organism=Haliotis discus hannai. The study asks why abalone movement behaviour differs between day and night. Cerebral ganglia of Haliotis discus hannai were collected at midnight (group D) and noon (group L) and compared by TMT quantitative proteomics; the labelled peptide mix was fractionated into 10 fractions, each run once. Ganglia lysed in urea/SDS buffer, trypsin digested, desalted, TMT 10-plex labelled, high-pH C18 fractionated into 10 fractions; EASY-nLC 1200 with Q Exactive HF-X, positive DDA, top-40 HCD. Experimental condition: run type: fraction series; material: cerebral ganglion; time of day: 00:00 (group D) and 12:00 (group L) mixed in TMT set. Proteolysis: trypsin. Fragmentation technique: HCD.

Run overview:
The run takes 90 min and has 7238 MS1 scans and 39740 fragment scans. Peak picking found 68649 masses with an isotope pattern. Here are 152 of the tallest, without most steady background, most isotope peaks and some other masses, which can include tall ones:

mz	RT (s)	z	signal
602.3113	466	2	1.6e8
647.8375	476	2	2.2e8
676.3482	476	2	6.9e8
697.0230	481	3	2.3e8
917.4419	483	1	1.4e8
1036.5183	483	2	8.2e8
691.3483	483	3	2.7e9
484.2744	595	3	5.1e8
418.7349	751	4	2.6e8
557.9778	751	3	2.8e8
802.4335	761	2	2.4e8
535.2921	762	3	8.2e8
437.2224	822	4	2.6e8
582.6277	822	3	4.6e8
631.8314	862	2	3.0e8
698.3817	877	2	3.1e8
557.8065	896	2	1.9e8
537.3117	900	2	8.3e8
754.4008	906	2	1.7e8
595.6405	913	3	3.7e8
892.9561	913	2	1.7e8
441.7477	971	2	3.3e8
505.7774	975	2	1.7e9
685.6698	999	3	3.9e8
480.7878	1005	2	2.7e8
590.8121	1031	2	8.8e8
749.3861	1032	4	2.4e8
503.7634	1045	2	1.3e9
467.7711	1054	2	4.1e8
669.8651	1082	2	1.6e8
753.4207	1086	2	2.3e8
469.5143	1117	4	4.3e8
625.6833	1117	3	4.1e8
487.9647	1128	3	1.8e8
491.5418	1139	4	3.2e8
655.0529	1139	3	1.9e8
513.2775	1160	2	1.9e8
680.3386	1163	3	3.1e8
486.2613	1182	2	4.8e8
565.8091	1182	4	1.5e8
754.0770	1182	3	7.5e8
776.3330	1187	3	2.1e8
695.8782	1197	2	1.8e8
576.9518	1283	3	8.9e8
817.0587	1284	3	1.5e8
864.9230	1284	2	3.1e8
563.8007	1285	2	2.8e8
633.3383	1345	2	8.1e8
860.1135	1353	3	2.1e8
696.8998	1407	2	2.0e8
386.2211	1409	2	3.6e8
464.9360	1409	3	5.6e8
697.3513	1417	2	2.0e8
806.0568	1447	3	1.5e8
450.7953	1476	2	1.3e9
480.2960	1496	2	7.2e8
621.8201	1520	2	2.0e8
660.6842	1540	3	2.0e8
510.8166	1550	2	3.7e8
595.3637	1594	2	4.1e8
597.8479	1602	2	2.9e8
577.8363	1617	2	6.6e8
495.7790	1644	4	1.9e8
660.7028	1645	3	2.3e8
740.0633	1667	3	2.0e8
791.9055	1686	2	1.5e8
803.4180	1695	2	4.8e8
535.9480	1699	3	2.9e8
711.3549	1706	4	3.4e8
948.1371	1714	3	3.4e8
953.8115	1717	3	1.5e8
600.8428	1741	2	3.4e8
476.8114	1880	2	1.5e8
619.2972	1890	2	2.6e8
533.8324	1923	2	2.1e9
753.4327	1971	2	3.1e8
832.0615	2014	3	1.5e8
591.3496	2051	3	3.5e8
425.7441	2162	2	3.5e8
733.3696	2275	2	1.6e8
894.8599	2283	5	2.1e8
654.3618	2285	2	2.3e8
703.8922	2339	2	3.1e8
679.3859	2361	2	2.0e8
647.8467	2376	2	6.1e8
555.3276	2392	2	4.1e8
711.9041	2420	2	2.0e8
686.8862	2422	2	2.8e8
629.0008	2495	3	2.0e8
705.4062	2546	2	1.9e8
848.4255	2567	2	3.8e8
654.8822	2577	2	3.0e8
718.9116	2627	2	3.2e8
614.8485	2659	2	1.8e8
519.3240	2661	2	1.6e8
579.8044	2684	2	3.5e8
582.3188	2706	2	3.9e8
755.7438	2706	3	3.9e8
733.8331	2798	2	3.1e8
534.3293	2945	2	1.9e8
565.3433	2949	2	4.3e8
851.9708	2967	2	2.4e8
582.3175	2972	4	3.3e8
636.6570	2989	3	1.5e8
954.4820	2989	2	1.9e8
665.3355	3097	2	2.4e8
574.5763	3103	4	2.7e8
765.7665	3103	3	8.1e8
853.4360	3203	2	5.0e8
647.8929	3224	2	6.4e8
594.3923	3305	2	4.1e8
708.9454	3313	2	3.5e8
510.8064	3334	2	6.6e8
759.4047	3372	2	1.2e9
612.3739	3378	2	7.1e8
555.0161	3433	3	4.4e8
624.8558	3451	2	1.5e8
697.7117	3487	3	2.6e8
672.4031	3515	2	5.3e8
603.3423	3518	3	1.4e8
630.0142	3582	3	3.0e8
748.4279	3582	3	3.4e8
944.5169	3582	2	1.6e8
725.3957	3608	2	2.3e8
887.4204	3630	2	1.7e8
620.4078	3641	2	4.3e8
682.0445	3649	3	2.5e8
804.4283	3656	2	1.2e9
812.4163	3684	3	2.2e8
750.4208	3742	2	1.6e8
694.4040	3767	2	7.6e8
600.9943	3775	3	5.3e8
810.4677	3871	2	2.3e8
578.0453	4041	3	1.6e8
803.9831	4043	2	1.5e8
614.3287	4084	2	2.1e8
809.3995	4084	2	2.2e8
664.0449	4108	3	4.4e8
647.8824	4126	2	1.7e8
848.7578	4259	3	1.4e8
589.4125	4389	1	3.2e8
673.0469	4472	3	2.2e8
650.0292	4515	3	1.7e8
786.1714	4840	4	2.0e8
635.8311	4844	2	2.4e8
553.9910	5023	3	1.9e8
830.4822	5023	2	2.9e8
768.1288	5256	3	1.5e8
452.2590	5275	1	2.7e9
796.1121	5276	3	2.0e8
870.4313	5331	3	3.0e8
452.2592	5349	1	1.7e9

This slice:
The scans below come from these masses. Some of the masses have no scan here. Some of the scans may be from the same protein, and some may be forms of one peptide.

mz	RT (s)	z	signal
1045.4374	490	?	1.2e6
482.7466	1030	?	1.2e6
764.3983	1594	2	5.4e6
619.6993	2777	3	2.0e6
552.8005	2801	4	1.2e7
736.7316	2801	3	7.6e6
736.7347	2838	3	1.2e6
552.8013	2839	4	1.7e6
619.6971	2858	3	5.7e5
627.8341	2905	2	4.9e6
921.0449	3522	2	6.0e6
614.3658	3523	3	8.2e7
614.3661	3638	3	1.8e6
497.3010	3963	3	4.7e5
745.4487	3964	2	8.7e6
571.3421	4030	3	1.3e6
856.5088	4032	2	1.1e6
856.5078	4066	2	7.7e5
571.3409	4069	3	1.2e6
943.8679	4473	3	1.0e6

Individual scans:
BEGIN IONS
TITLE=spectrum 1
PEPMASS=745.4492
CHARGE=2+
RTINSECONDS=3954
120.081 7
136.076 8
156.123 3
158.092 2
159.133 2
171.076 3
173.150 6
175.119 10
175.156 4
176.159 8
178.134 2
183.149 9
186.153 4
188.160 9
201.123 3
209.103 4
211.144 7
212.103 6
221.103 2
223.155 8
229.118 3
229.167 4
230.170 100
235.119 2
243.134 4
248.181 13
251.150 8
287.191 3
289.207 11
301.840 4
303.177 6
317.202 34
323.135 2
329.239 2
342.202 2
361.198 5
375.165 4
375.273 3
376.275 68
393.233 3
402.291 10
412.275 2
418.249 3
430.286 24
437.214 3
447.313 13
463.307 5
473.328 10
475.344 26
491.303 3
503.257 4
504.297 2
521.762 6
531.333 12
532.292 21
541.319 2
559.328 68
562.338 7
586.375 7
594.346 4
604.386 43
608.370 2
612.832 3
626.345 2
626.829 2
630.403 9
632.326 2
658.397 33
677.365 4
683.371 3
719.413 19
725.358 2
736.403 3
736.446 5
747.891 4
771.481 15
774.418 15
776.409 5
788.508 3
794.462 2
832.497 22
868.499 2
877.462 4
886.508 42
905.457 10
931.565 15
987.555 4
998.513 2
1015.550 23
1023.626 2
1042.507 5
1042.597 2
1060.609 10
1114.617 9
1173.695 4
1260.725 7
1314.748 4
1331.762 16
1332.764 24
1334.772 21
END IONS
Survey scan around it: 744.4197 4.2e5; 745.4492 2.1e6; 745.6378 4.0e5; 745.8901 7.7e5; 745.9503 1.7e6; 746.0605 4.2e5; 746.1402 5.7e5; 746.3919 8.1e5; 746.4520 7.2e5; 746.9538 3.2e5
Candidate: (+229.16)-SLEVLDEVK(+229.16) (0.99)
Source protein: Chaperonin containing T-complex polypeptide subunit zeta (H9AWU2, Haliotis discus)
Peak annotations: 376.275 [y1 +K(+229.16)]; 475.344 [y2 +V]; 604.386 [y3 +E]; 719.413 [y4 +D]; 832.497 [y5 +L]; 931.565 [y6 +V]; 1060.609 [y7 +E]; 1173.695 [y8 +L]; 317.202 [b1 +(+229.16)-S]; 430.286 [b2 +L]; 559.328 [b3 +E]; 658.397 [b4 +V]; 771.481 [b5 +L]; 886.508 [b6 +D]; 1015.550 [b7 +E]; 1114.617 [b8 +V]; 586.375 [y3-H2O]; 1042.597 [y7-H2O]; 412.275 [b2-H2O]; 541.319 [b3-H2O]; 868.499 [b6-H2O]; 289.207 [a1]; 402.291 [a2]; 531.333 [a3]; 630.403 [a4]; 987.555 [a7]; 736.446 [p-H2O^2]; 201.123 [internal EV-CO]; 229.118 [internal EV]; 243.134 [internal LE]; 342.202 [internal LEV]; 230.170 [cleaved tag]

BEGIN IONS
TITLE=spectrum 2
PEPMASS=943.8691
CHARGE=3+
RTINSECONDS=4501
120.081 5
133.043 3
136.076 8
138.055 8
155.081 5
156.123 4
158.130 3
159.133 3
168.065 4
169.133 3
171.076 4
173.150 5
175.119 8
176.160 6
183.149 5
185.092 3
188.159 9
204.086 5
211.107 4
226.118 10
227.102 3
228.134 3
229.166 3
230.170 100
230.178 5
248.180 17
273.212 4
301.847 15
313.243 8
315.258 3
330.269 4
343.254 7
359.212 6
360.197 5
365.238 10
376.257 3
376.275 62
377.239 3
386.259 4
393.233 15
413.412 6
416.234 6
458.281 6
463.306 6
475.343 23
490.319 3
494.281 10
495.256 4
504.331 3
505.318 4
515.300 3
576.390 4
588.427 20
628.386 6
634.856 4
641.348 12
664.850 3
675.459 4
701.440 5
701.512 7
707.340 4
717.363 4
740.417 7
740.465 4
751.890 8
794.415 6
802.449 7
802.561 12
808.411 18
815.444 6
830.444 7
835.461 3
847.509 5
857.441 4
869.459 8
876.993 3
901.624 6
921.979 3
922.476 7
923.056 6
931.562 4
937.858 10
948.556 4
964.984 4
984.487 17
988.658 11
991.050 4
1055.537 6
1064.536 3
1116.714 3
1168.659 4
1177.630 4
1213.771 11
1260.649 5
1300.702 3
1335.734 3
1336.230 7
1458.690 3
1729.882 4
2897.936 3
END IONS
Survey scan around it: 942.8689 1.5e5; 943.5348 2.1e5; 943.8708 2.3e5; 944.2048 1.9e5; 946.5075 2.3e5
Candidate: (+229.16)-YTFVEDC(+57.02)K(+229.16)NPQSVTILVK(+229.16) isolated at M+1 (0.99)
Source protein: Chaperonin containing T-complex polypeptide subunit zeta (H9AWU2, Haliotis discus)
Peak annotations: 376.275 [y1 +K(+229.16)]; 475.343 [y2 +V]; 588.427 [y3 +L]; 701.512 [y4 +I]; 802.561 [y5 +T]; 901.624 [y6 +V]; 988.658 [y7 +S]; 1116.714 [y8 +Q]; 1213.771 [y9 +P]; 923.056 [y12^2 +C(+57.02)K(+229.16)N]; 393.233 [b1 +(+229.16)-Y]; 494.281 [b2 +T]; 641.348 [b3 +F]; 740.417 [b4 +V]; 869.459 [b5 +E]; 984.487 [b6 +D]; 808.411 [b9^2 +C(+57.02)K(+229.16)N]; 1064.536 [b14^2]; 1177.630 [b16^2 +IL]; 1055.537 [b14-H2O^2]; 365.238 [a1]; 937.858 [p-NH3^3]; 120.081 [immonium F]; 133.043 [immonium C(cam)]; 136.076 [immonium Y]; 230.170 [cleaved tag]

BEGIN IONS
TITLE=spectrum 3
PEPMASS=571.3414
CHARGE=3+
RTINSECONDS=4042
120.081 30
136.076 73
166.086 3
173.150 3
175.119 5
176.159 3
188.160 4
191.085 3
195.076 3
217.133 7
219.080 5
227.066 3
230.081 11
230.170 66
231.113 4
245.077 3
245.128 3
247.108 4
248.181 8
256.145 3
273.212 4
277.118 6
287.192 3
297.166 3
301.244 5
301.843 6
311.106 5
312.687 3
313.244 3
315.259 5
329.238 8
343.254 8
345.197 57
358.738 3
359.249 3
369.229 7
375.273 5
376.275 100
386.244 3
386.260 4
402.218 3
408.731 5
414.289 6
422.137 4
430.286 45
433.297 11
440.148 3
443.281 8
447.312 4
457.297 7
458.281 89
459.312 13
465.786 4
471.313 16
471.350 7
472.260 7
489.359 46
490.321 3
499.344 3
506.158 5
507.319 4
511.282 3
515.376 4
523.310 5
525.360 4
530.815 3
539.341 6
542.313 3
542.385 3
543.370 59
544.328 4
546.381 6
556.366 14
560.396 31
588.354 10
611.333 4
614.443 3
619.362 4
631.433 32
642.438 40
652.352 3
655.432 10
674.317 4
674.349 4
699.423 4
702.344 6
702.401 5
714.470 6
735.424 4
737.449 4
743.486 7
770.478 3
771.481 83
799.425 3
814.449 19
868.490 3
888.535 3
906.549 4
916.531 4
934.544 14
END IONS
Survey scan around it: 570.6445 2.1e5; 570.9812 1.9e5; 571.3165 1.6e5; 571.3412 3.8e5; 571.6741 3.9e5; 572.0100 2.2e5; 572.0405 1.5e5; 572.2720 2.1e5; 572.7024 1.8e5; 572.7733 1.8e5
Candidate: (+229.16)-VTLVEYM(+15.99)AAIK(+229.16) (0.99)
Source protein: Calmodulin-like protein 3 (A0A565DC68, Haliotis discus)
Peak annotations: 376.275 [y1 +K(+229.16)]; 489.359 [y2 +I]; 560.396 [y3 +A]; 631.433 [y4 +A]; 329.238 [b1 +(+229.16)-V]; 430.286 [b2 +T]; 543.370 [b3 +L]; 642.438 [b4 +V]; 771.481 [b5 +E]; 934.544 [b6 +Y]; 359.249 [y1-NH3]; 471.350 [y2-H2O]; 542.385 [y3-H2O]; 714.470 [y5-CH4SO]; 525.360 [b3-H2O]; 916.531 [b6-H2O]; 301.244 [a1]; 515.376 [a3]; 614.443 [a4]; 743.486 [a5]; 906.549 [a6]; 191.085 [internal M(+15.99)A-CO]; 219.080 [internal M(+15.99)A]; 311.106 [internal YM(+15.99)]; 422.137 [internal EYM(+15.99)-H2O]; 440.148 [internal EYM(+15.99)]; 136.076 [immonium Y]; 230.170 [cleaved tag]

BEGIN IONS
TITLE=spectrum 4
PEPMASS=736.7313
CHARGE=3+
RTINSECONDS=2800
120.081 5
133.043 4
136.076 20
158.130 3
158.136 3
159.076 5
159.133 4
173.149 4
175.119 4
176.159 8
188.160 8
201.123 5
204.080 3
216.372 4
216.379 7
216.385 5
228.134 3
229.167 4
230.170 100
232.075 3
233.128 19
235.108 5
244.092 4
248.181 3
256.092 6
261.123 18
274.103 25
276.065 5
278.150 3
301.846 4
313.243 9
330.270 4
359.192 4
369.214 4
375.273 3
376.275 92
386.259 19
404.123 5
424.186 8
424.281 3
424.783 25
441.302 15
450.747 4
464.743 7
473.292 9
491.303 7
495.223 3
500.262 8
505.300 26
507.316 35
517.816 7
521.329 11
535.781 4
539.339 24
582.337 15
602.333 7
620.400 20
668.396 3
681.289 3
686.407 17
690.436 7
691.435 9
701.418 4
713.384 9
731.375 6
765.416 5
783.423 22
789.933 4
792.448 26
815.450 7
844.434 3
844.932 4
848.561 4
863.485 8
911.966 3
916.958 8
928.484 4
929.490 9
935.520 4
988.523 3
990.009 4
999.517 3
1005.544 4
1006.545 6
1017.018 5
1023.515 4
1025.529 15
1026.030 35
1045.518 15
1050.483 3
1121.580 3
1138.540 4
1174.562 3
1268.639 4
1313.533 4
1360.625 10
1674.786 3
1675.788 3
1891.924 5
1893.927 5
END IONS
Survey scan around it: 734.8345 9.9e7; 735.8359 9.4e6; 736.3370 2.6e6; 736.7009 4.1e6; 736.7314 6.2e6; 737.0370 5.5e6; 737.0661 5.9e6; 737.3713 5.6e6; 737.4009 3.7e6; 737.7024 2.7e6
Candidate: YK(+229.16)FDFDEADK(+229.16)DK(+229.16) (0.99)
Source protein: Calmodulin-like protein 3 (A0A565DC68, Haliotis discus)
Peak annotations: 376.275 [y1 +K(+229.16)]; 491.303 [y2 +D]; 848.561 [y3 +K(+229.16)]; 424.783 [y3^2]; 517.816 [y5^2 +AD]; 582.337 [y6^2 +E]; 713.384 [y8^2 +FD]; 844.434 [y10^2 +FD]; 521.329 [b2 +YK(+229.16)]; 668.396 [b3 +F]; 783.423 [b4 +D]; 1045.518 [b6 +FD]; 1174.562 [b7 +E]; 1360.625 [b9 +AD]; 916.958 [b11^2 +K(+229.16)D]; 473.292 [y2-H2O]; 765.416 [b4-H2O]; 120.081 [immonium F]; 136.076 [immonium Y]; 230.170 [cleaved tag]; 844.932 [y10^2+i]

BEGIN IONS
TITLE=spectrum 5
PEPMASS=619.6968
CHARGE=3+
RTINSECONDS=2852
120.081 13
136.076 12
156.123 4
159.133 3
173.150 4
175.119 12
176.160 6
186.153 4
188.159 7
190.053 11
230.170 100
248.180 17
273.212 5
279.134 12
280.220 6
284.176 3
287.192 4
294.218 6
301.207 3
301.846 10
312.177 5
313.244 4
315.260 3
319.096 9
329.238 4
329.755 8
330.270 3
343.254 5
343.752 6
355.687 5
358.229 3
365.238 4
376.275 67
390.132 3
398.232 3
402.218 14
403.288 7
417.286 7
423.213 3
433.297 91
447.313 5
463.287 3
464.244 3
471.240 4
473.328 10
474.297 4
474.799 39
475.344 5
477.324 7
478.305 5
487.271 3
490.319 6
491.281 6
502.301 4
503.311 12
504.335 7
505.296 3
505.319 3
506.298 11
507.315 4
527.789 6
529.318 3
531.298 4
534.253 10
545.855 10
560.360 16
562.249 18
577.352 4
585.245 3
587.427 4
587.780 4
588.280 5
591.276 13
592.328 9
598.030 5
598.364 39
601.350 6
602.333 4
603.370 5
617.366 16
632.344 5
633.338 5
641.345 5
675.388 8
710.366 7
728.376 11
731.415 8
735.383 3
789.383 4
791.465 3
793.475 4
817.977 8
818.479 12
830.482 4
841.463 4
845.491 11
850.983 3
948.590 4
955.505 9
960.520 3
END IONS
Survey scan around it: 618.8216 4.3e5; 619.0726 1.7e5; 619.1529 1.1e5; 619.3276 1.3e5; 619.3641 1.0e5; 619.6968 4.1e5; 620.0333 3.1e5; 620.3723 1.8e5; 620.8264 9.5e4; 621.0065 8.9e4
Candidate: (+229.16)-K(+229.16)VFDGIDM(+15.99)TK(+229.16) (0.99)
Source protein: Calmodulin-like protein 3 (A0A565DC68, Haliotis discus)
Peak annotations: 376.275 [y1 +K(+229.16)]; 477.324 [y2 +T]; 587.427 [b1 +(+229.16)-K(+229.16)]; 294.218 [b1^2]; 343.752 [b2^2 +V]; 417.286 [b3^2 +F]; 948.590 [b4 +D]; 474.799 [b4^2]; 503.311 [b5^2 +G]; 617.366 [b7^2 +ID]; 560.360 [y3-CH4SO]; 675.388 [y4-CH4SO]; 845.491 [y6-CH4SO]; 960.520 [y7-CH4SO]; 598.364 [p-CH4SO^3]; 120.081 [immonium F]; 230.170 [cleaved tag]

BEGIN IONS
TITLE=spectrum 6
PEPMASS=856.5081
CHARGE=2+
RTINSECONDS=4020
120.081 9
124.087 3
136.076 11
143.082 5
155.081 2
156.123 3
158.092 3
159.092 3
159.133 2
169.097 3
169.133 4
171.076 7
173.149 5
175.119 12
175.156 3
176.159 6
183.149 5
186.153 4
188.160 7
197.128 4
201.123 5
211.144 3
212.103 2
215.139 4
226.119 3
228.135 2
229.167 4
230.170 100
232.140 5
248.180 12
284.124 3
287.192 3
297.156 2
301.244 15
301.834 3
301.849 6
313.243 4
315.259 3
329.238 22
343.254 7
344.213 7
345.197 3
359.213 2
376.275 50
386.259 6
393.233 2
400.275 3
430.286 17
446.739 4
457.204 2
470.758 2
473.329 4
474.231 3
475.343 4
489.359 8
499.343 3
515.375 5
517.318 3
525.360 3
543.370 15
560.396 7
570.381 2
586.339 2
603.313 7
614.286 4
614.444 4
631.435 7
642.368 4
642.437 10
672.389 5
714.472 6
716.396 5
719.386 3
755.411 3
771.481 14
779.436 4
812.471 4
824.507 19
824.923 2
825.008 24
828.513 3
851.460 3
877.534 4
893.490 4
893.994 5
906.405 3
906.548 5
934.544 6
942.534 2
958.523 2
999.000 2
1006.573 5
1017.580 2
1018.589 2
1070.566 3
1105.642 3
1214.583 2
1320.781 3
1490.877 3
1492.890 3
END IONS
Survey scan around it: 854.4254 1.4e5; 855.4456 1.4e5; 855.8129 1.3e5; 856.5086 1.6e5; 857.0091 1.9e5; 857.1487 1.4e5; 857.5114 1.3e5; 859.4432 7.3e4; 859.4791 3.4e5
The same neutral mass as scan 3, in a different charge state and at about the same time. Recurring here: scan 3's b3, b4, b5, b6, y1, y2, y3 and y4.
Candidate: (+229.16)-VTLVEYM(+15.99)AAIK(+229.16) (0.99)
Source protein: Calmodulin-like protein 3 (A0A565DC68, Haliotis discus)
Peak annotations: 376.275 [y1 +K(+229.16)]; 489.359 [y2 +I]; 560.396 [y3 +A]; 631.435 [y4 +A]; 1070.566 [y7 +EYM(+15.99)]; 329.238 [b1 +(+229.16)-V]; 430.286 [b2 +T]; 543.370 [b3 +L]; 642.437 [b4 +V]; 771.481 [b5 +E]; 934.544 [b6 +Y]; 714.472 [y5-CH4SO]; 877.534 [y6-CH4SO]; 1006.573 [y7-CH4SO]; 1105.642 [y8-CH4SO]; 525.360 [b3-H2O]; 1017.580 [b7-CH4SO]; 301.244 [a1]; 515.375 [a3]; 614.444 [a4]; 906.548 [a6]; 824.507 [p-CH4SO^2]; 136.076 [immonium Y]; 230.170 [cleaved tag]; 825.008 [p-CH4SO^2+i]; 1018.589 [b7-CH4SO+i]

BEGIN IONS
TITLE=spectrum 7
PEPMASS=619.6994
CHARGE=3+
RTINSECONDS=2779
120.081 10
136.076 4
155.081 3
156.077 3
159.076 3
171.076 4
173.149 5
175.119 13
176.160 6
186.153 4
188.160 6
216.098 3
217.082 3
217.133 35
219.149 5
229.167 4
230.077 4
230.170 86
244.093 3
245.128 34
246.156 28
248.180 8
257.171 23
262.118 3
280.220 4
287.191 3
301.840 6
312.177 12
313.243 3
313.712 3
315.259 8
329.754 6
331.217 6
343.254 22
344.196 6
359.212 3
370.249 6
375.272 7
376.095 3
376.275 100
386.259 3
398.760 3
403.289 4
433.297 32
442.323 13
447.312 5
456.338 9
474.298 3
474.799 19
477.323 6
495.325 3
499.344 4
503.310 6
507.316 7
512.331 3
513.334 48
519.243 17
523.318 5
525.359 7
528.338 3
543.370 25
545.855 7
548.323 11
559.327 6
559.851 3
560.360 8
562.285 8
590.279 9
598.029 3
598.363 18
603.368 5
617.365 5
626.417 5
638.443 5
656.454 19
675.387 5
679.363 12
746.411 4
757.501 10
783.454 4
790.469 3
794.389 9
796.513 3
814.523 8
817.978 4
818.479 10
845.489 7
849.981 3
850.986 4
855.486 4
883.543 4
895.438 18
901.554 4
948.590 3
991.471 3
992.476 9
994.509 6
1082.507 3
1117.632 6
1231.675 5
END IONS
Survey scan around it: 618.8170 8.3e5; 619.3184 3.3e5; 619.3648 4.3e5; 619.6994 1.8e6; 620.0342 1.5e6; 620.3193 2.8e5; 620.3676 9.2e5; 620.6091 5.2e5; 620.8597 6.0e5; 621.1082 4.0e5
Same precursor as scan 5. Shared peaks include that scan's b4, b4^2, b5^2, b7^2, y1 and y2.
Candidate: (+229.16)-K(+229.16)VFDGIDM(+15.99)TK(+229.16) (0.98)
Source protein: Calmodulin-like protein 3 (A0A565DC68, Haliotis discus)
Peak annotations: 376.275 [y1 +K(+229.16)]; 477.323 [y2 +T]; 948.590 [b4]; 474.799 [b4^2]; 503.310 [b5^2 +G]; 559.851 [b6^2 +I]; 617.365 [b7^2 +D]; 560.360 [y3-CH4SO]; 675.387 [y4-CH4SO]; 845.489 [y6-CH4SO]; 598.363 [p-CH4SO^3]; 120.081 [immonium F]; 230.170 [cleaved tag]

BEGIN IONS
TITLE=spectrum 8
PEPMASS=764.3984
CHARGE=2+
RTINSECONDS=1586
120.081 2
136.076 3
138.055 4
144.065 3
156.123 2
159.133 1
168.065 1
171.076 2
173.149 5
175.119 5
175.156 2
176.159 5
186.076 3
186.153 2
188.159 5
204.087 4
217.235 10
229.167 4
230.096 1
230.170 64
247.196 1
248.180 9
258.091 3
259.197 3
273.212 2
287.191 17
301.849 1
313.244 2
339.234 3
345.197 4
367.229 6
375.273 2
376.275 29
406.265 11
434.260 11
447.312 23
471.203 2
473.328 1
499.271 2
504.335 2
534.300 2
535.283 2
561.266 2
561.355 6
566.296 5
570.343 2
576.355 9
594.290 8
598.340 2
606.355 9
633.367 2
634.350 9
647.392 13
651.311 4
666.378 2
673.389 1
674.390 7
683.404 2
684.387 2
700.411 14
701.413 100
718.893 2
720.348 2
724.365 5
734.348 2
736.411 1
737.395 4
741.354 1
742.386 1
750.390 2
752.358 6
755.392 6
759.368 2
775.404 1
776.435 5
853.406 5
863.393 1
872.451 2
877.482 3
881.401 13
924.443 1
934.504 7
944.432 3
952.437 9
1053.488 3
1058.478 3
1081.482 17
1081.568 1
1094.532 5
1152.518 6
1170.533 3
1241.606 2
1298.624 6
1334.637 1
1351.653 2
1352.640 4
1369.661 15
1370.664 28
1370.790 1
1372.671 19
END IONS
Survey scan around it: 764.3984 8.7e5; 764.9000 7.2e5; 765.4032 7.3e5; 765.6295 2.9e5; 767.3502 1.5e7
Candidate: (+229.16)-GFC(+57.02)GTEAEAK(+229.16) (0.99)
Source protein: Calmodulin-like protein 3 (A0A565DC68, Haliotis discus)
Peak annotations: 376.275 [y1 +K(+229.16)]; 447.312 [y2 +A]; 576.355 [y3 +E]; 647.392 [y4 +A]; 776.435 [y5 +E]; 877.482 [y6 +T]; 934.504 [y7 +G]; 1094.532 [y8 +C(+57.02)]; 1241.606 [y9 +F]; 287.191 [b1 +(+229.16)-G]; 434.260 [b2 +F]; 594.290 [b3 +C(+57.02)]; 651.311 [b4 +G]; 752.358 [b5 +T]; 881.401 [b6 +E]; 952.437 [b7 +A]; 1081.482 [b8 +E]; 1152.518 [b9 +A]; 734.348 [b5-H2O]; 863.393 [b6-H2O]; 259.197 [a1]; 406.265 [a2]; 566.296 [a3]; 724.365 [a5]; 853.406 [a6]; 924.443 [a7]; 1053.488 [a8]; 755.392 [p-H2O^2]; 120.081 [immonium F]; 230.170 [cleaved tag]

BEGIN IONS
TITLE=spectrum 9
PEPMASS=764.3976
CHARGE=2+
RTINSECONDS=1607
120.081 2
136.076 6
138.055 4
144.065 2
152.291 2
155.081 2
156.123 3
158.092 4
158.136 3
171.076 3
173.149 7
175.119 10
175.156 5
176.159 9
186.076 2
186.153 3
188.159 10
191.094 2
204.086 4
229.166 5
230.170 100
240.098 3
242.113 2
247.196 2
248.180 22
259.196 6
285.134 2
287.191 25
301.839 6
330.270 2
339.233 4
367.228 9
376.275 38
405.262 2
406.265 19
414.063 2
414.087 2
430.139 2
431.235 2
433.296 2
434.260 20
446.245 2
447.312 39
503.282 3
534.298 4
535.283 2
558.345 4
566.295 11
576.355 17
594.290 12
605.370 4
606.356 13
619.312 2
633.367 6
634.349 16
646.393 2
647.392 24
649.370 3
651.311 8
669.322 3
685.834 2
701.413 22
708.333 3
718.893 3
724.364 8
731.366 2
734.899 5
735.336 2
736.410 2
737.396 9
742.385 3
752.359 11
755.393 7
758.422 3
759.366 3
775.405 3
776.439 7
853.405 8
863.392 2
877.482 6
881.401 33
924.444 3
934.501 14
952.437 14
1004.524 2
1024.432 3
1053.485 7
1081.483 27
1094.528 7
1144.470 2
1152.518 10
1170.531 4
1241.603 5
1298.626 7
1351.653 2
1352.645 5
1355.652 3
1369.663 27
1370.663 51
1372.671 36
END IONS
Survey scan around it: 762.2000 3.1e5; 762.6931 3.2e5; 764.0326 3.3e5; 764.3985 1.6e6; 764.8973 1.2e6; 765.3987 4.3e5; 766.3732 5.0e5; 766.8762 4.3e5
The same precursor as scan 8 and at about the same time. Shared peaks include that scan's y2, y3, y4, y5, y6, y7, y8 and y9.
Candidate: (+229.16)-GFC(+57.02)GTEAEAK(+229.16) (0.99)
Source protein: Calmodulin-like protein 3 (A0A565DC68, Haliotis discus)
Peak annotations: 376.275 [y1 +K(+229.16)]; 447.312 [y2 +A]; 576.355 [y3 +E]; 647.392 [y4 +A]; 776.439 [y5 +E]; 877.482 [y6 +T]; 934.501 [y7 +G]; 1094.528 [y8 +C(+57.02)]; 1241.603 [y9 +F]; 287.191 [b1 +(+229.16)-G]; 434.260 [b2 +F]; 594.290 [b3 +C(+57.02)]; 651.311 [b4 +G]; 752.359 [b5 +T]; 881.401 [b6 +E]; 952.437 [b7 +A]; 1081.483 [b8 +E]; 1152.518 [b9 +A]; 558.345 [y3-H2O]; 758.422 [y5-H2O]; 863.392 [b6-H2O]; 259.196 [a1]; 406.265 [a2]; 566.295 [a3]; 724.364 [a5]; 853.405 [a6]; 924.444 [a7]; 1053.485 [a8]; 755.393 [p-H2O^2]; 120.081 [immonium F]; 230.170 [cleaved tag]

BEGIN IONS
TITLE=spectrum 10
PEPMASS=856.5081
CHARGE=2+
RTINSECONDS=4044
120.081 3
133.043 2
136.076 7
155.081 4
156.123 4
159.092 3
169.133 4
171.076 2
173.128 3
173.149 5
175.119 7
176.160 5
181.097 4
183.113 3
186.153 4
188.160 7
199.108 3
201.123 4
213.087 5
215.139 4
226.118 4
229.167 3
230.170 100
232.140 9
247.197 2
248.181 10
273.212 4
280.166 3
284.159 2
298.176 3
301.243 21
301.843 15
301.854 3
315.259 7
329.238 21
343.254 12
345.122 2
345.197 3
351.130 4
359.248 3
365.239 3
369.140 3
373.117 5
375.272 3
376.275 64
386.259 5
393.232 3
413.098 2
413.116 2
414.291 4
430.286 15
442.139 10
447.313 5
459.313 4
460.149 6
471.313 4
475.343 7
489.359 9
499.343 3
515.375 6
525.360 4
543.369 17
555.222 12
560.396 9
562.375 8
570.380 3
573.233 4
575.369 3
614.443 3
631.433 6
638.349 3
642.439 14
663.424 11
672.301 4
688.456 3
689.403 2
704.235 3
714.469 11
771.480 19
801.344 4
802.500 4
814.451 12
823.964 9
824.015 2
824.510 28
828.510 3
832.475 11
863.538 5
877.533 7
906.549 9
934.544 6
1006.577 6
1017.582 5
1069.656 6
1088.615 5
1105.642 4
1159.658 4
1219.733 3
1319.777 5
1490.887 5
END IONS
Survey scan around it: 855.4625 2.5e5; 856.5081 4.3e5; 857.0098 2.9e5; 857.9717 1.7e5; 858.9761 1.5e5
Same precursor as scan 6 and at about the same time. The peaks in common include that scan's b3, b4, b5, b6, y1, y2, y3 and y4.
Candidate: (+229.16)-VTLVEYM(+15.99)AAIK(+229.16) (0.99)
Source protein: Calmodulin-like protein 3 (A0A565DC68, Haliotis discus)
Peak annotations: 376.275 [y1 +K(+229.16)]; 489.359 [y2 +I]; 560.396 [y3 +A]; 631.433 [y4 +A]; 329.238 [b1 +(+229.16)-V]; 430.286 [b2 +T]; 543.369 [b3 +L]; 642.439 [b4 +V]; 771.480 [b5 +E]; 934.544 [b6 +Y]; 359.248 [y1-NH3]; 714.469 [y5-CH4SO]; 877.533 [y6-CH4SO]; 1006.577 [y7-CH4SO]; 1105.642 [y8-CH4SO]; 1319.777 [y10-CH4SO]; 525.360 [b3-H2O]; 1017.582 [b7-CH4SO]; 1088.615 [b8-CH4SO]; 1159.658 [b9-CH4SO]; 301.243 [a1]; 515.375 [a3]; 614.443 [a4]; 906.549 [a6]; 824.510 [p-CH4SO^2]; 136.076 [immonium Y]; 230.170 [cleaved tag]

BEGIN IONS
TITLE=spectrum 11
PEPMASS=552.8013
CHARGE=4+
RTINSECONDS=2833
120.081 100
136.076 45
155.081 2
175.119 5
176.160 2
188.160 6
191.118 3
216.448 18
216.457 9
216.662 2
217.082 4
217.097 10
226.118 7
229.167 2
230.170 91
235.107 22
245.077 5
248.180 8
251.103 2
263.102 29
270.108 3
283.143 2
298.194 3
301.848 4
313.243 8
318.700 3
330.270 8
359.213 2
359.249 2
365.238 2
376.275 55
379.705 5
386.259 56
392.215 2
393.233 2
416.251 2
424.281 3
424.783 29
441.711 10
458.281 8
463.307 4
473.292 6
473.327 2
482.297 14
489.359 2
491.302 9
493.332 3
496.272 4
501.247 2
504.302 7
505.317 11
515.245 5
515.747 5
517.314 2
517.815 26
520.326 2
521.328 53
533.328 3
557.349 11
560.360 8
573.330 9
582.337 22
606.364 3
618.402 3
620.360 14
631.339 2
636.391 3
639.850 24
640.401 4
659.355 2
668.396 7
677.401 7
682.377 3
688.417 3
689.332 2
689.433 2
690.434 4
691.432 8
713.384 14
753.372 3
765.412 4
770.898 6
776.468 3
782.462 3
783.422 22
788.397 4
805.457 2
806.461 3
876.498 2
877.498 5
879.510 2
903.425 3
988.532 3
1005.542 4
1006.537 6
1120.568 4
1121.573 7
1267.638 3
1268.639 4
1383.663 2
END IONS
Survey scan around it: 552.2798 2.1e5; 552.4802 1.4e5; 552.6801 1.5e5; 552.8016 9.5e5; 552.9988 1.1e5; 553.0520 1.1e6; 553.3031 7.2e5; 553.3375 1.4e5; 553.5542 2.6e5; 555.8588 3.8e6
Same neutral mass as scan 4, at another charge. Shared peaks include scan 4's b3, b4, y1, y2, y3^2, y5^2, y6^2 and y8^2.
Candidate: YK(+229.16)FDFDEADK(+229.16)DK(+229.16) (0.99)
Source protein: Calmodulin-like protein 3 (A0A565DC68, Haliotis discus)
Peak annotations: 376.275 [y1 +K(+229.16)]; 491.302 [y2 +D]; 424.783 [y3^2 +K(+229.16)]; 482.297 [y4^2 +D]; 517.815 [y5^2 +A]; 582.337 [y6^2 +E]; 639.850 [y7^2 +D]; 713.384 [y8^2 +F]; 770.898 [y9^2 +D]; 682.377 [y11^3 +K(+229.16)F]; 521.328 [b2 +YK(+229.16)]; 668.396 [b3 +F]; 783.422 [b4 +D]; 392.215 [b4^2]; 359.249 [y1-NH3]; 473.292 [y2-H2O]; 573.330 [y6-H2O^2]; 631.339 [y7-NH3^2]; 504.302 [b2-NH3]; 765.412 [b4-H2O]; 493.332 [a2]; 640.401 [a3]; 217.082 [internal DE-CO]; 235.107 [internal FD-CO]; 245.077 [internal DE]; 263.102 [internal FD]; 620.360 [internal K(+229.16)FD]; 659.355 [internal ADK(+229.16)D]; 120.081 [immonium F]; 136.076 [immonium Y]; 230.170 [cleaved tag]

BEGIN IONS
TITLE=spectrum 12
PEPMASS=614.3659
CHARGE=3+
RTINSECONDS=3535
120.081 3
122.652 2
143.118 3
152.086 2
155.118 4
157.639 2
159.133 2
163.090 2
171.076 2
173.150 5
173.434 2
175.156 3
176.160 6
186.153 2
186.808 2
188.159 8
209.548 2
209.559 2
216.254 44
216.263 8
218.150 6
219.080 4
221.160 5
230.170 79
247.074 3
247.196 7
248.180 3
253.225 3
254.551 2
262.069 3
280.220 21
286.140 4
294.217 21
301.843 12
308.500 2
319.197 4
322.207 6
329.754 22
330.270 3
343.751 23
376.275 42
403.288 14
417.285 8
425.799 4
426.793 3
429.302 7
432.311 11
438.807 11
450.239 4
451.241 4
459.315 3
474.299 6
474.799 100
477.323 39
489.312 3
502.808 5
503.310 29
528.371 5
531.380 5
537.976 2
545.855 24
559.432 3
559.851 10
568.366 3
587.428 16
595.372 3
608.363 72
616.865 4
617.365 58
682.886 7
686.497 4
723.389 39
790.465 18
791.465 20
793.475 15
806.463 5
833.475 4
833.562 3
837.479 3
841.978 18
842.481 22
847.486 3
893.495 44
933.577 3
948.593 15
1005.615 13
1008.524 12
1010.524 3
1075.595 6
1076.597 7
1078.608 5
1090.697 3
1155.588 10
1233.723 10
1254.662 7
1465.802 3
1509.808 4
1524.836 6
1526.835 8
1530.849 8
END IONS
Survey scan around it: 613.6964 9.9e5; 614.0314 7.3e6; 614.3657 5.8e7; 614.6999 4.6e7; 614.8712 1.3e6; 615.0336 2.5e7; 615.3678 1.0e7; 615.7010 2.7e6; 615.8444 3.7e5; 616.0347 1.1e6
Relative to scan 5, this peptide measures about 15.99 Da lighter. Recurring here: that scan's b2^2, b3^2, b4, b4^2, b5^2, b7^2, y1 and y2.
Candidate: (+229.16)-K(+229.16)VFDGIDMTK(+229.16) (0.99)
Source protein: Calmodulin-like protein 3 (A0A565DC68, Haliotis discus)
Peak annotations: 376.275 [y1 +K(+229.16)]; 477.323 [y2 +T]; 608.363 [y3 +M]; 723.389 [y4 +D]; 893.495 [y6 +GI]; 1008.524 [y7 +D]; 1155.588 [y8 +F]; 1254.662 [y9 +V]; 587.428 [b1 +(+229.16)-K(+229.16)]; 294.217 [b1^2]; 686.497 [b2 +V]; 343.751 [b2^2]; 833.562 [b3 +F]; 417.285 [b3^2]; 948.593 [b4 +D]; 474.799 [b4^2]; 1005.615 [b5 +G]; 503.310 [b5^2]; 559.851 [b6^2 +I]; 1233.723 [b7 +D]; 617.365 [b7^2]; 682.886 [b8^2 +M]; 1465.802 [b9 +T]; 459.315 [y2-H2O]; 559.432 [a1]; 219.080 [internal DM-CO]; 247.074 [internal DM]; 286.140 [internal DGI]; 120.081 [immonium F]; 230.170 [cleaved tag]

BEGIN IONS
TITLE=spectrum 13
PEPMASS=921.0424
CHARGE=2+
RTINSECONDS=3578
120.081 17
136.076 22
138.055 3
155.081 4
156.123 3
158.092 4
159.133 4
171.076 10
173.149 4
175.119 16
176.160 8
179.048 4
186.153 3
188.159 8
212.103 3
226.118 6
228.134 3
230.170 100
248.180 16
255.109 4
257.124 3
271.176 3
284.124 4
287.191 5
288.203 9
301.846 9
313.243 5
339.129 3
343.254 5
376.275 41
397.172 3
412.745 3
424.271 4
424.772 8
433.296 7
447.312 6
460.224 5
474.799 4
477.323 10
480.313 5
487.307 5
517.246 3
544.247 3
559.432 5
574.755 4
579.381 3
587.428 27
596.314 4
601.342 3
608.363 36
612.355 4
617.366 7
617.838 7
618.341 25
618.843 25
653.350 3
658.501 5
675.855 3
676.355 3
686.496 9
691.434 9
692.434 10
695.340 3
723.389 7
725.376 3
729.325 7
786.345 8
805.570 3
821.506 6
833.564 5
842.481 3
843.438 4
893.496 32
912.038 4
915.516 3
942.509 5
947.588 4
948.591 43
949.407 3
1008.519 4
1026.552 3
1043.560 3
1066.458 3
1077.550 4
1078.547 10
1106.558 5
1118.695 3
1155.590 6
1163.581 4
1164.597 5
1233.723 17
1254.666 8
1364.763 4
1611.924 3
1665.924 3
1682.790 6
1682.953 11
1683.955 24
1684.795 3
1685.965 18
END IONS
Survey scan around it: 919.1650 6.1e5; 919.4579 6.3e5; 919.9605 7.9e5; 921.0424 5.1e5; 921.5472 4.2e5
Same neutral mass as scan 12, at another charge. Shared peaks include scan 12's y1, y2, y3, y4, y6, y7, y8 and y9.
Candidate: (+229.16)-K(+229.16)VFDGIDMTK(+229.16) (0.99)
Source protein: Calmodulin-like protein 3 (A0A565DC68, Haliotis discus)
Peak annotations: 376.275 [y1 +K(+229.16)]; 477.323 [y2 +T]; 608.363 [y3 +M]; 723.389 [y4 +D]; 893.496 [y6 +GI]; 1008.519 [y7 +D]; 1155.590 [y8 +F]; 1254.666 [y9 +V]; 587.428 [b1 +(+229.16)-K(+229.16)]; 686.496 [b2 +V]; 833.564 [b3 +F]; 948.591 [b4 +D]; 1118.695 [b6 +GI]; 1233.723 [b7 +D]; 617.366 [b7^2]; 1364.763 [b8 +M]; 559.432 [a1]; 658.501 [a2]; 805.570 [a3]; 912.038 [p-H2O^2]; 120.081 [immonium F]; 230.170 [cleaved tag]

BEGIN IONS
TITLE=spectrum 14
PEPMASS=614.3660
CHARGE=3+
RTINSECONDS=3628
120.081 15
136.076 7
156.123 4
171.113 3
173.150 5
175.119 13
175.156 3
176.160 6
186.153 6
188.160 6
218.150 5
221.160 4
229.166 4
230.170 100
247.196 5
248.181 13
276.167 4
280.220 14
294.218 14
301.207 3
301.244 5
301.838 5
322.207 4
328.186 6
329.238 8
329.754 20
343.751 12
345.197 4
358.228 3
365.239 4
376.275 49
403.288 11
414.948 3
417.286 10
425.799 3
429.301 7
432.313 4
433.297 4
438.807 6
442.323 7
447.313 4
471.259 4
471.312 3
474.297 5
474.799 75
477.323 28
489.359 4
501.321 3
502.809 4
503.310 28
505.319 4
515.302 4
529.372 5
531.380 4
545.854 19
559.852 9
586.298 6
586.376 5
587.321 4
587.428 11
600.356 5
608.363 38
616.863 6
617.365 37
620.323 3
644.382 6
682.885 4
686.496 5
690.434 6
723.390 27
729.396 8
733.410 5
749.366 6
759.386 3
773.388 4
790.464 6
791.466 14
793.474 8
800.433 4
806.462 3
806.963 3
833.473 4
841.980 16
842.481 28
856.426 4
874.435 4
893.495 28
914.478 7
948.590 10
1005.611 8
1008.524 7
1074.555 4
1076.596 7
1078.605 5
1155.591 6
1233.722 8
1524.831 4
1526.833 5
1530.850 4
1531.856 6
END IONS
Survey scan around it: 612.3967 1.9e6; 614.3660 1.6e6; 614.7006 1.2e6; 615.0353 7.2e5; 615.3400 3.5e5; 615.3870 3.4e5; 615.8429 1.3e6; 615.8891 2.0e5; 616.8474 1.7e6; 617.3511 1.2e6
The same precursor as scan 12, but 2 min later. Shared peaks include scan 12's b8^2, y1, y2, y3, y4, y6, y7 and y8.
Candidate: (+229.16)-K(+229.16)VFDGIDMTK(+229.16) (0.99)
Source protein: Calmodulin-like protein 3 (A0A565DC68, Haliotis discus)
Peak annotations: 376.275 [y1 +K(+229.16)]; 477.323 [y2 +T]; 608.363 [y3 +M]; 723.390 [y4 +D]; 893.495 [y6 +GI]; 1008.524 [y7 +D]; 1155.591 [y8 +F]; 587.428 [b1 +(+229.16)-K(+229.16)]; 294.218 [b1^2]; 686.496 [b2 +V]; 343.751 [b2^2]; 417.286 [b3^2 +F]; 948.590 [b4 +D]; 474.799 [b4^2]; 1005.611 [b5 +G]; 503.310 [b5^2]; 559.852 [b6^2 +I]; 1233.722 [b7 +D]; 617.365 [b7^2]; 682.885 [b8^2 +M]; 733.410 [b9^2 +T]; 171.113 [internal GI]; 120.081 [immonium F]; 230.170 [cleaved tag]

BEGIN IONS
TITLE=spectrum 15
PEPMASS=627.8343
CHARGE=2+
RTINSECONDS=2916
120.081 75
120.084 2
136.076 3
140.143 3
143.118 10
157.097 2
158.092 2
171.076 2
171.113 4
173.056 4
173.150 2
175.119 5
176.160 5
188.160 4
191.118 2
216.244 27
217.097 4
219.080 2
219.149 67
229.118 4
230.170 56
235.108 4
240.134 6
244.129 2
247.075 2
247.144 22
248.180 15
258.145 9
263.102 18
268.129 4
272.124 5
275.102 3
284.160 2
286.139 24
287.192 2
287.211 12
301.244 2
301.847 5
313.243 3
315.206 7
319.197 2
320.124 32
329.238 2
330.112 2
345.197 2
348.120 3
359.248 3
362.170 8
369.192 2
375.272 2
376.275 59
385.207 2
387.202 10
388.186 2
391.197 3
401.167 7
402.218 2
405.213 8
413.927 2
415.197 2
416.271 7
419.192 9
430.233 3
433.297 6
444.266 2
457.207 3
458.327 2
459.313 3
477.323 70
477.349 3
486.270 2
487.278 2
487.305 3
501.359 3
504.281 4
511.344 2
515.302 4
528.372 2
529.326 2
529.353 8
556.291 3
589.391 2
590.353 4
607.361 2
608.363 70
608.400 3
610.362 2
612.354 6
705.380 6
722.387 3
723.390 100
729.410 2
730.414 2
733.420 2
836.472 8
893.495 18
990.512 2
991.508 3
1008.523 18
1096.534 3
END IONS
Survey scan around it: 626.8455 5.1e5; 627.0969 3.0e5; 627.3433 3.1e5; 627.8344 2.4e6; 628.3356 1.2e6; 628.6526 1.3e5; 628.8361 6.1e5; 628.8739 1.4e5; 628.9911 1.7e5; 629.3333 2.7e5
Relative to scan 13, this peptide measures about 586.42 Da lighter. Shared peaks include that scan's y1, y2, y3, y4, y6 and y7. Moved by the same mass: scan 13's b3 to 247.144 (b2 here), b4 to 362.170 (b3 here).
Candidate: VFDGIDMTK(+229.16) (0.99)
Source protein: Calmodulin-like protein 3 (A0A565DC68, Haliotis discus)
Peak annotations: 376.275 [y1 +K(+229.16)]; 477.323 [y2 +T]; 608.363 [y3 +M]; 723.390 [y4 +D]; 836.472 [y5 +I]; 893.495 [y6 +G]; 1008.523 [y7 +D]; 247.144 [b2 +VF]; 362.170 [b3 +D]; 419.192 [b4 +G]; 359.248 [y1-NH3]; 459.313 [y2-H2O]; 590.353 [y3-H2O]; 705.380 [y4-H2O]; 990.512 [y7-H2O]; 219.149 [a2]; 391.197 [a4]; 143.118 [internal GI-CO]; 171.113 [internal GI]; 173.056 [internal DG]; 219.080 [internal DM-CO]; 229.118 [internal ID]; 235.108 [internal FD-CO]; 247.075 [internal DM]; 263.102 [internal FD]; 286.139 [internal DGI]; 320.124 [internal FDG]; 330.112 [internal DMT-H2O]; 348.120 [internal DMT]; 401.167 [internal DGID]; 120.081 [immonium F]; 230.170 [cleaved tag]

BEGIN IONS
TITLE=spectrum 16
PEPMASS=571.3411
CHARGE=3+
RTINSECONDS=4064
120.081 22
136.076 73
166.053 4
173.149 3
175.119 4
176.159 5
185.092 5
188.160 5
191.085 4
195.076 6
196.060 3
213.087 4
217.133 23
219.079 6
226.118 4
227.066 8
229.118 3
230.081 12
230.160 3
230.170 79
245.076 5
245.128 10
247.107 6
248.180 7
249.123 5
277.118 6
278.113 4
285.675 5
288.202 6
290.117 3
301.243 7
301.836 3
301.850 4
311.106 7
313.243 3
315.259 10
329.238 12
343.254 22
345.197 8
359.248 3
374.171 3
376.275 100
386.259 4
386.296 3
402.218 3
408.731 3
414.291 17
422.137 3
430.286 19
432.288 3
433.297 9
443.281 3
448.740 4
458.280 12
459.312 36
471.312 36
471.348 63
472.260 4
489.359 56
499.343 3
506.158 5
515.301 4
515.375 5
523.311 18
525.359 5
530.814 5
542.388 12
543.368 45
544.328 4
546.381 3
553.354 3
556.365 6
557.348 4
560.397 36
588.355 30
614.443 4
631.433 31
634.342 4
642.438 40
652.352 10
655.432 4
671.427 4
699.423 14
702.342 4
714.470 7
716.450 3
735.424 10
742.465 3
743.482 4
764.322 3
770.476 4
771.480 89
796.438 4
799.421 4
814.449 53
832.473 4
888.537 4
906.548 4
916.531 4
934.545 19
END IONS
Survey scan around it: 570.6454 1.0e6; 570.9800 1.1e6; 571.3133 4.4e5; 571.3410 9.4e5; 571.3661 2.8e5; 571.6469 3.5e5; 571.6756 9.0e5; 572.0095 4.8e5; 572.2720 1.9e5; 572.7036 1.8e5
Same neutral mass as scan 6, in a different charge state. Shared peaks include scan 6's b3, b4, b5, b6, y1, y2, y3 and y4.
Candidate: (+229.16)-VTLVEYM(+15.99)AAIK(+229.16) (0.99)
Source protein: Calmodulin-like protein 3 (A0A565DC68, Haliotis discus)
Peak annotations: 376.275 [y1 +K(+229.16)]; 489.359 [y2 +I]; 560.397 [y3 +A]; 631.433 [y4 +A]; 329.238 [b1 +(+229.16)-V]; 430.286 [b2 +T]; 543.368 [b3 +L]; 642.438 [b4 +V]; 771.480 [b5 +E]; 934.545 [b6 +Y]; 359.248 [y1-NH3]; 471.348 [y2-H2O]; 542.388 [y3-H2O]; 714.470 [y5-CH4SO]; 525.359 [b3-H2O]; 916.531 [b6-H2O]; 301.243 [a1]; 515.375 [a3]; 614.443 [a4]; 743.482 [a5]; 906.548 [a6]; 191.085 [internal M(+15.99)A-CO]; 219.079 [internal M(+15.99)A]; 229.118 [internal VE]; 290.117 [internal M(+15.99)AA]; 311.106 [internal YM(+15.99)]; 136.076 [immonium Y]; 230.170 [cleaved tag]

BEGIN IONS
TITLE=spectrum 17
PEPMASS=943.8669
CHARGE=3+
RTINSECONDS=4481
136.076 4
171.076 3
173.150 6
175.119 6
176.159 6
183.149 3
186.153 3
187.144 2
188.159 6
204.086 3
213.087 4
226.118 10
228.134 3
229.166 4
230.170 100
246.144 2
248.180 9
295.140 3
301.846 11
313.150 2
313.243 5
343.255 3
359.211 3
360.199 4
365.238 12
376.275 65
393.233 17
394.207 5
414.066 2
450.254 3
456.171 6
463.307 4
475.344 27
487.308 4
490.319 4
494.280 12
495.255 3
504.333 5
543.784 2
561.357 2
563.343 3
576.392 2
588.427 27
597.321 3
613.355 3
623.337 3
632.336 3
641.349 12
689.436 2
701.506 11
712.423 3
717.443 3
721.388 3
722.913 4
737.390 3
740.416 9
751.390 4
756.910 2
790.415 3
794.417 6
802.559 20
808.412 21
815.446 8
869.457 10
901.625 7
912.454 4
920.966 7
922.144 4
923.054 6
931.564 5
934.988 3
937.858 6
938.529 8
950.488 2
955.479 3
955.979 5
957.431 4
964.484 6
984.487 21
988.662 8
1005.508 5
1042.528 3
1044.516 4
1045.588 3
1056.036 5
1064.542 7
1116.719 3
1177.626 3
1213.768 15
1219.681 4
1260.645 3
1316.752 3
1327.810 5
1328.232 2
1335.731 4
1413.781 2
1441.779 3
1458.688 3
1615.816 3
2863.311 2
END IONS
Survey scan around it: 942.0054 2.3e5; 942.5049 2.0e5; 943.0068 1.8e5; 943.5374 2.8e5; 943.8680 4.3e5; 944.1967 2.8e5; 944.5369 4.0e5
Candidate: (+229.16)-YTFVEDC(+57.02)K(+229.16)NPQSVTILVK(+229.16) isolated at M+1 (0.99)
Source protein: Chaperonin containing T-complex polypeptide subunit zeta (H9AWU2, Haliotis discus)
Peak annotations: 376.275 [y1 +K(+229.16)]; 475.344 [y2 +V]; 588.427 [y3 +L]; 701.506 [y4 +I]; 802.559 [y5 +T]; 901.625 [y6 +V]; 988.662 [y7 +S]; 1116.719 [y8 +Q]; 1213.768 [y9 +P]; 1327.810 [y10 +N]; 923.054 [y12^2 +C(+57.02)K(+229.16)]; 393.233 [b1 +(+229.16)-Y]; 494.280 [b2 +T]; 641.349 [b3 +F]; 740.416 [b4 +V]; 869.457 [b5 +E]; 984.487 [b6 +D]; 751.390 [b8^2 +C(+57.02)K(+229.16)]; 1615.816 [b9 +N]; 808.412 [b9^2]; 920.966 [b11^2 +PQ]; 964.484 [b12^2 +S]; 1064.542 [b14^2 +VT]; 1177.626 [b16^2 +IL]; 623.337 [b3-H2O]; 912.454 [b11-NH3^2]; 955.479 [b12-H2O^2]; 955.979 [b12-NH3^2]; 1005.508 [b13-NH3^2]; 1056.036 [b14-NH3^2]; 365.238 [a1]; 613.355 [a3]; 712.423 [a4]; 937.858 [p-NH3^3]; 226.118 [internal PQ]; 295.140 [internal PQS-H2O]; 313.150 [internal PQS]; 632.336 [internal C(+57.02)K(+229.16)N]; 136.076 [immonium Y]; 230.170 [cleaved tag]

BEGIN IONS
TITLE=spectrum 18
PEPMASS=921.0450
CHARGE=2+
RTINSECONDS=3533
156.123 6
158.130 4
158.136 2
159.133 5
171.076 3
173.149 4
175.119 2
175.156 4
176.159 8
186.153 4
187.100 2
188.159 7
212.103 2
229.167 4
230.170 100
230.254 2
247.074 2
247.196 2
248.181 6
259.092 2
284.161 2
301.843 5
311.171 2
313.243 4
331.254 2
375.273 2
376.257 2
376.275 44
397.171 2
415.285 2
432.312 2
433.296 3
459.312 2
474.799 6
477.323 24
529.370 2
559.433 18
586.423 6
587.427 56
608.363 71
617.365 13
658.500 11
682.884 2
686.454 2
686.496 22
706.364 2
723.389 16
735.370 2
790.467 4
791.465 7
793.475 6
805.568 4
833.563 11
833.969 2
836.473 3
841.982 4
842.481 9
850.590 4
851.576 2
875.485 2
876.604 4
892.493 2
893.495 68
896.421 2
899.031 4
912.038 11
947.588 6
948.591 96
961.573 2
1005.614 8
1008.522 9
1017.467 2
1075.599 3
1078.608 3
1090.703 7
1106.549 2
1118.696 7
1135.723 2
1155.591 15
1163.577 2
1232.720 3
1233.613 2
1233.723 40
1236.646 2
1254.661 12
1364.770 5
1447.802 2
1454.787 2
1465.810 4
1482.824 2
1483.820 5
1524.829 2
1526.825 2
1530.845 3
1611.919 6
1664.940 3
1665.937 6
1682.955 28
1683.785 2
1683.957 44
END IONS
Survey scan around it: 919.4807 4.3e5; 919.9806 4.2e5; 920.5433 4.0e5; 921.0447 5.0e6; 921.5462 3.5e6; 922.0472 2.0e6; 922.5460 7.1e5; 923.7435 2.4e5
The same neutral mass as scan 12, in a different charge state and at about the same time. Recurring here: scan 12's y1, y2, y3, y4, y6, y7, y8 and y9.
Candidate: (+229.16)-K(+229.16)VFDGIDMTK(+229.16) (0.99)
Source protein: Calmodulin-like protein 3 (A0A565DC68, Haliotis discus)
Peak annotations: 376.275 [y1 +K(+229.16)]; 477.323 [y2 +T]; 608.363 [y3 +M]; 723.389 [y4 +D]; 836.473 [y5 +I]; 893.495 [y6 +G]; 1008.522 [y7 +D]; 1155.591 [y8 +F]; 1254.661 [y9 +V]; 587.427 [b1 +(+229.16)-K(+229.16)]; 686.496 [b2 +V]; 833.563 [b3 +F]; 948.591 [b4 +D]; 1005.614 [b5 +G]; 1118.696 [b6 +I]; 1233.723 [b7 +D]; 617.365 [b7^2]; 1364.770 [b8 +M]; 682.884 [b8^2]; 1465.810 [b9 +T]; 459.312 [y2-H2O]; 706.364 [y4-NH3]; 875.485 [y6-H2O]; 1236.646 [y9-H2O]; 1447.802 [b9-H2O]; 559.433 [a1]; 658.500 [a2]; 805.568 [a3]; 1090.703 [a6]; 912.038 [p-H2O^2]; 247.074 [internal DM]; 230.170 [cleaved tag]

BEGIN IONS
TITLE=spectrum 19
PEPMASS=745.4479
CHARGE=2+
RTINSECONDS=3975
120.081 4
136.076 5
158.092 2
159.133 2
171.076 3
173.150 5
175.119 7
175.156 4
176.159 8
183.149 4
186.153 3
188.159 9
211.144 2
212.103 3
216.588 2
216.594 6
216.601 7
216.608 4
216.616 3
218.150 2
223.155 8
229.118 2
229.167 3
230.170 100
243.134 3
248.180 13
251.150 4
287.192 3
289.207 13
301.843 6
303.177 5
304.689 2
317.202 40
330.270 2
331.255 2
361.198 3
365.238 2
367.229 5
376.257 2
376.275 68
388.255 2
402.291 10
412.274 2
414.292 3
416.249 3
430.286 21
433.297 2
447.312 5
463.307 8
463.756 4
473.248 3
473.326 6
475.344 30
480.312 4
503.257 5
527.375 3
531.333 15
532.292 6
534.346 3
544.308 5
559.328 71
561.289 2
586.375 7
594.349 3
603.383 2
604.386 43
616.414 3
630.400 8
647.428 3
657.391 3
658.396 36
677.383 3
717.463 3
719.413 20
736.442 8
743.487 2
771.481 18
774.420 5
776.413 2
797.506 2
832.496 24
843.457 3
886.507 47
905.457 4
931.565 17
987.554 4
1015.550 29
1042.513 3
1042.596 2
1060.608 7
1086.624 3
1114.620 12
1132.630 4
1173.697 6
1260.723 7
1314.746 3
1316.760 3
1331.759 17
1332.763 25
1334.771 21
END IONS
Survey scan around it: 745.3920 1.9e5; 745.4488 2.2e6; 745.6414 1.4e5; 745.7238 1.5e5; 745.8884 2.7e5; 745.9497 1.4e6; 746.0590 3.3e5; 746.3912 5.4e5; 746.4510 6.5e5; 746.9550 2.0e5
Same precursor as scan 1 and at about the same time. Shared peaks include that scan's y1, y2, y3, y4, y5, y6, y7 and y8.
Candidate: (+229.16)-SLEVLDEVK(+229.16) (0.99)
Source protein: Chaperonin containing T-complex polypeptide subunit zeta (H9AWU2, Haliotis discus)
Peak annotations: 376.275 [y1 +K(+229.16)]; 475.344 [y2 +V]; 604.386 [y3 +E]; 719.413 [y4 +D]; 832.496 [y5 +L]; 931.565 [y6 +V]; 1060.608 [y7 +E]; 1173.697 [y8 +L]; 317.202 [b1 +(+229.16)-S]; 430.286 [b2 +L]; 559.328 [b3 +E]; 658.396 [b4 +V]; 771.481 [b5 +L]; 886.507 [b6 +D]; 1015.550 [b7 +E]; 1114.620 [b8 +V]; 586.375 [y3-H2O]; 1042.596 [y7-H2O]; 412.274 [b2-H2O]; 289.207 [a1]; 402.291 [a2]; 531.333 [a3]; 630.400 [a4]; 743.487 [a5]; 987.554 [a7]; 1086.624 [a8]; 736.442 [p-H2O^2]; 229.118 [internal EV]; 243.134 [internal LE]; 230.170 [cleaved tag]

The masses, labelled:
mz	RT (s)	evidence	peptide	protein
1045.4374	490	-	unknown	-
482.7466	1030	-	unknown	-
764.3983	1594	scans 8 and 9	(+229.16)-GFC(+57.02)GTEAEAK(+229.16)	Calmodulin-like protein 3 (A0A565DC68)
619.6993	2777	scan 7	(+229.16)-K(+229.16)VFDGIDM(+15.99)TK(+229.16)	Calmodulin-like protein 3 (A0A565DC68)
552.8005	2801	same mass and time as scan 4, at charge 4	YK(+229.16)FDFDEADK(+229.16)DK(+229.16)	Calmodulin-like protein 3 (A0A565DC68)
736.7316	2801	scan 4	YK(+229.16)FDFDEADK(+229.16)DK(+229.16)	Calmodulin-like protein 3 (A0A565DC68)
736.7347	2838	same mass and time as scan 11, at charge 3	YK(+229.16)FDFDEADK(+229.16)DK(+229.16)	Calmodulin-like protein 3 (A0A565DC68)
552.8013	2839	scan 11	YK(+229.16)FDFDEADK(+229.16)DK(+229.16)	Calmodulin-like protein 3 (A0A565DC68)
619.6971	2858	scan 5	(+229.16)-K(+229.16)VFDGIDM(+15.99)TK(+229.16)	Calmodulin-like protein 3 (A0A565DC68)
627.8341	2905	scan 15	VFDGIDMTK(+229.16)	Calmodulin-like protein 3 (A0A565DC68)
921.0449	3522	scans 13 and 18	(+229.16)-K(+229.16)VFDGIDMTK(+229.16)	Calmodulin-like protein 3 (A0A565DC68)
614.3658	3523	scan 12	(+229.16)-K(+229.16)VFDGIDMTK(+229.16)	Calmodulin-like protein 3 (A0A565DC68)
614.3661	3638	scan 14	(+229.16)-K(+229.16)VFDGIDMTK(+229.16)	Calmodulin-like protein 3 (A0A565DC68)
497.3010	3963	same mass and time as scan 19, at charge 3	(+229.16)-SLEVLDEVK(+229.16)	Chaperonin containing T-complex polypeptide subunit zeta (H9AWU2)
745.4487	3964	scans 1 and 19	(+229.16)-SLEVLDEVK(+229.16)	Chaperonin containing T-complex polypeptide subunit zeta (H9AWU2)
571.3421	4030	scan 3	(+229.16)-VTLVEYM(+15.99)AAIK(+229.16)	Calmodulin-like protein 3 (A0A565DC68)
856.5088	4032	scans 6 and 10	(+229.16)-VTLVEYM(+15.99)AAIK(+229.16)	Calmodulin-like protein 3 (A0A565DC68)
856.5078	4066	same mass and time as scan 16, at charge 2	(+229.16)-VTLVEYM(+15.99)AAIK(+229.16)	Calmodulin-like protein 3 (A0A565DC68)
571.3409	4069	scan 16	(+229.16)-VTLVEYM(+15.99)AAIK(+229.16)	Calmodulin-like protein 3 (A0A565DC68)
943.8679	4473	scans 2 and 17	(+229.16)-YTFVEDC(+57.02)K(+229.16)NPQSVTILVK(+229.16) isolated at M+1	Chaperonin containing T-complex polypeptide subunit zeta (H9AWU2)

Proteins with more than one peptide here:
- Scans 1, 2, 17 and 19: 2 peptides of Chaperonin containing T-complex polypeptide subunit zeta (H9AWU2, Haliotis discus). These scans cover residues 130-138 and 360-377 of its 532 residues.
- Scans 3, 4, 5, 6, 7, 8, 9, 10, 11, 12, 13, 14, 15, 16 and 18: 5 peptides of Calmodulin-like protein 3 (A0A565DC68, Haliotis discus). These scans cover residues 83-94, 111-130 and 134-144 of its 295 residues.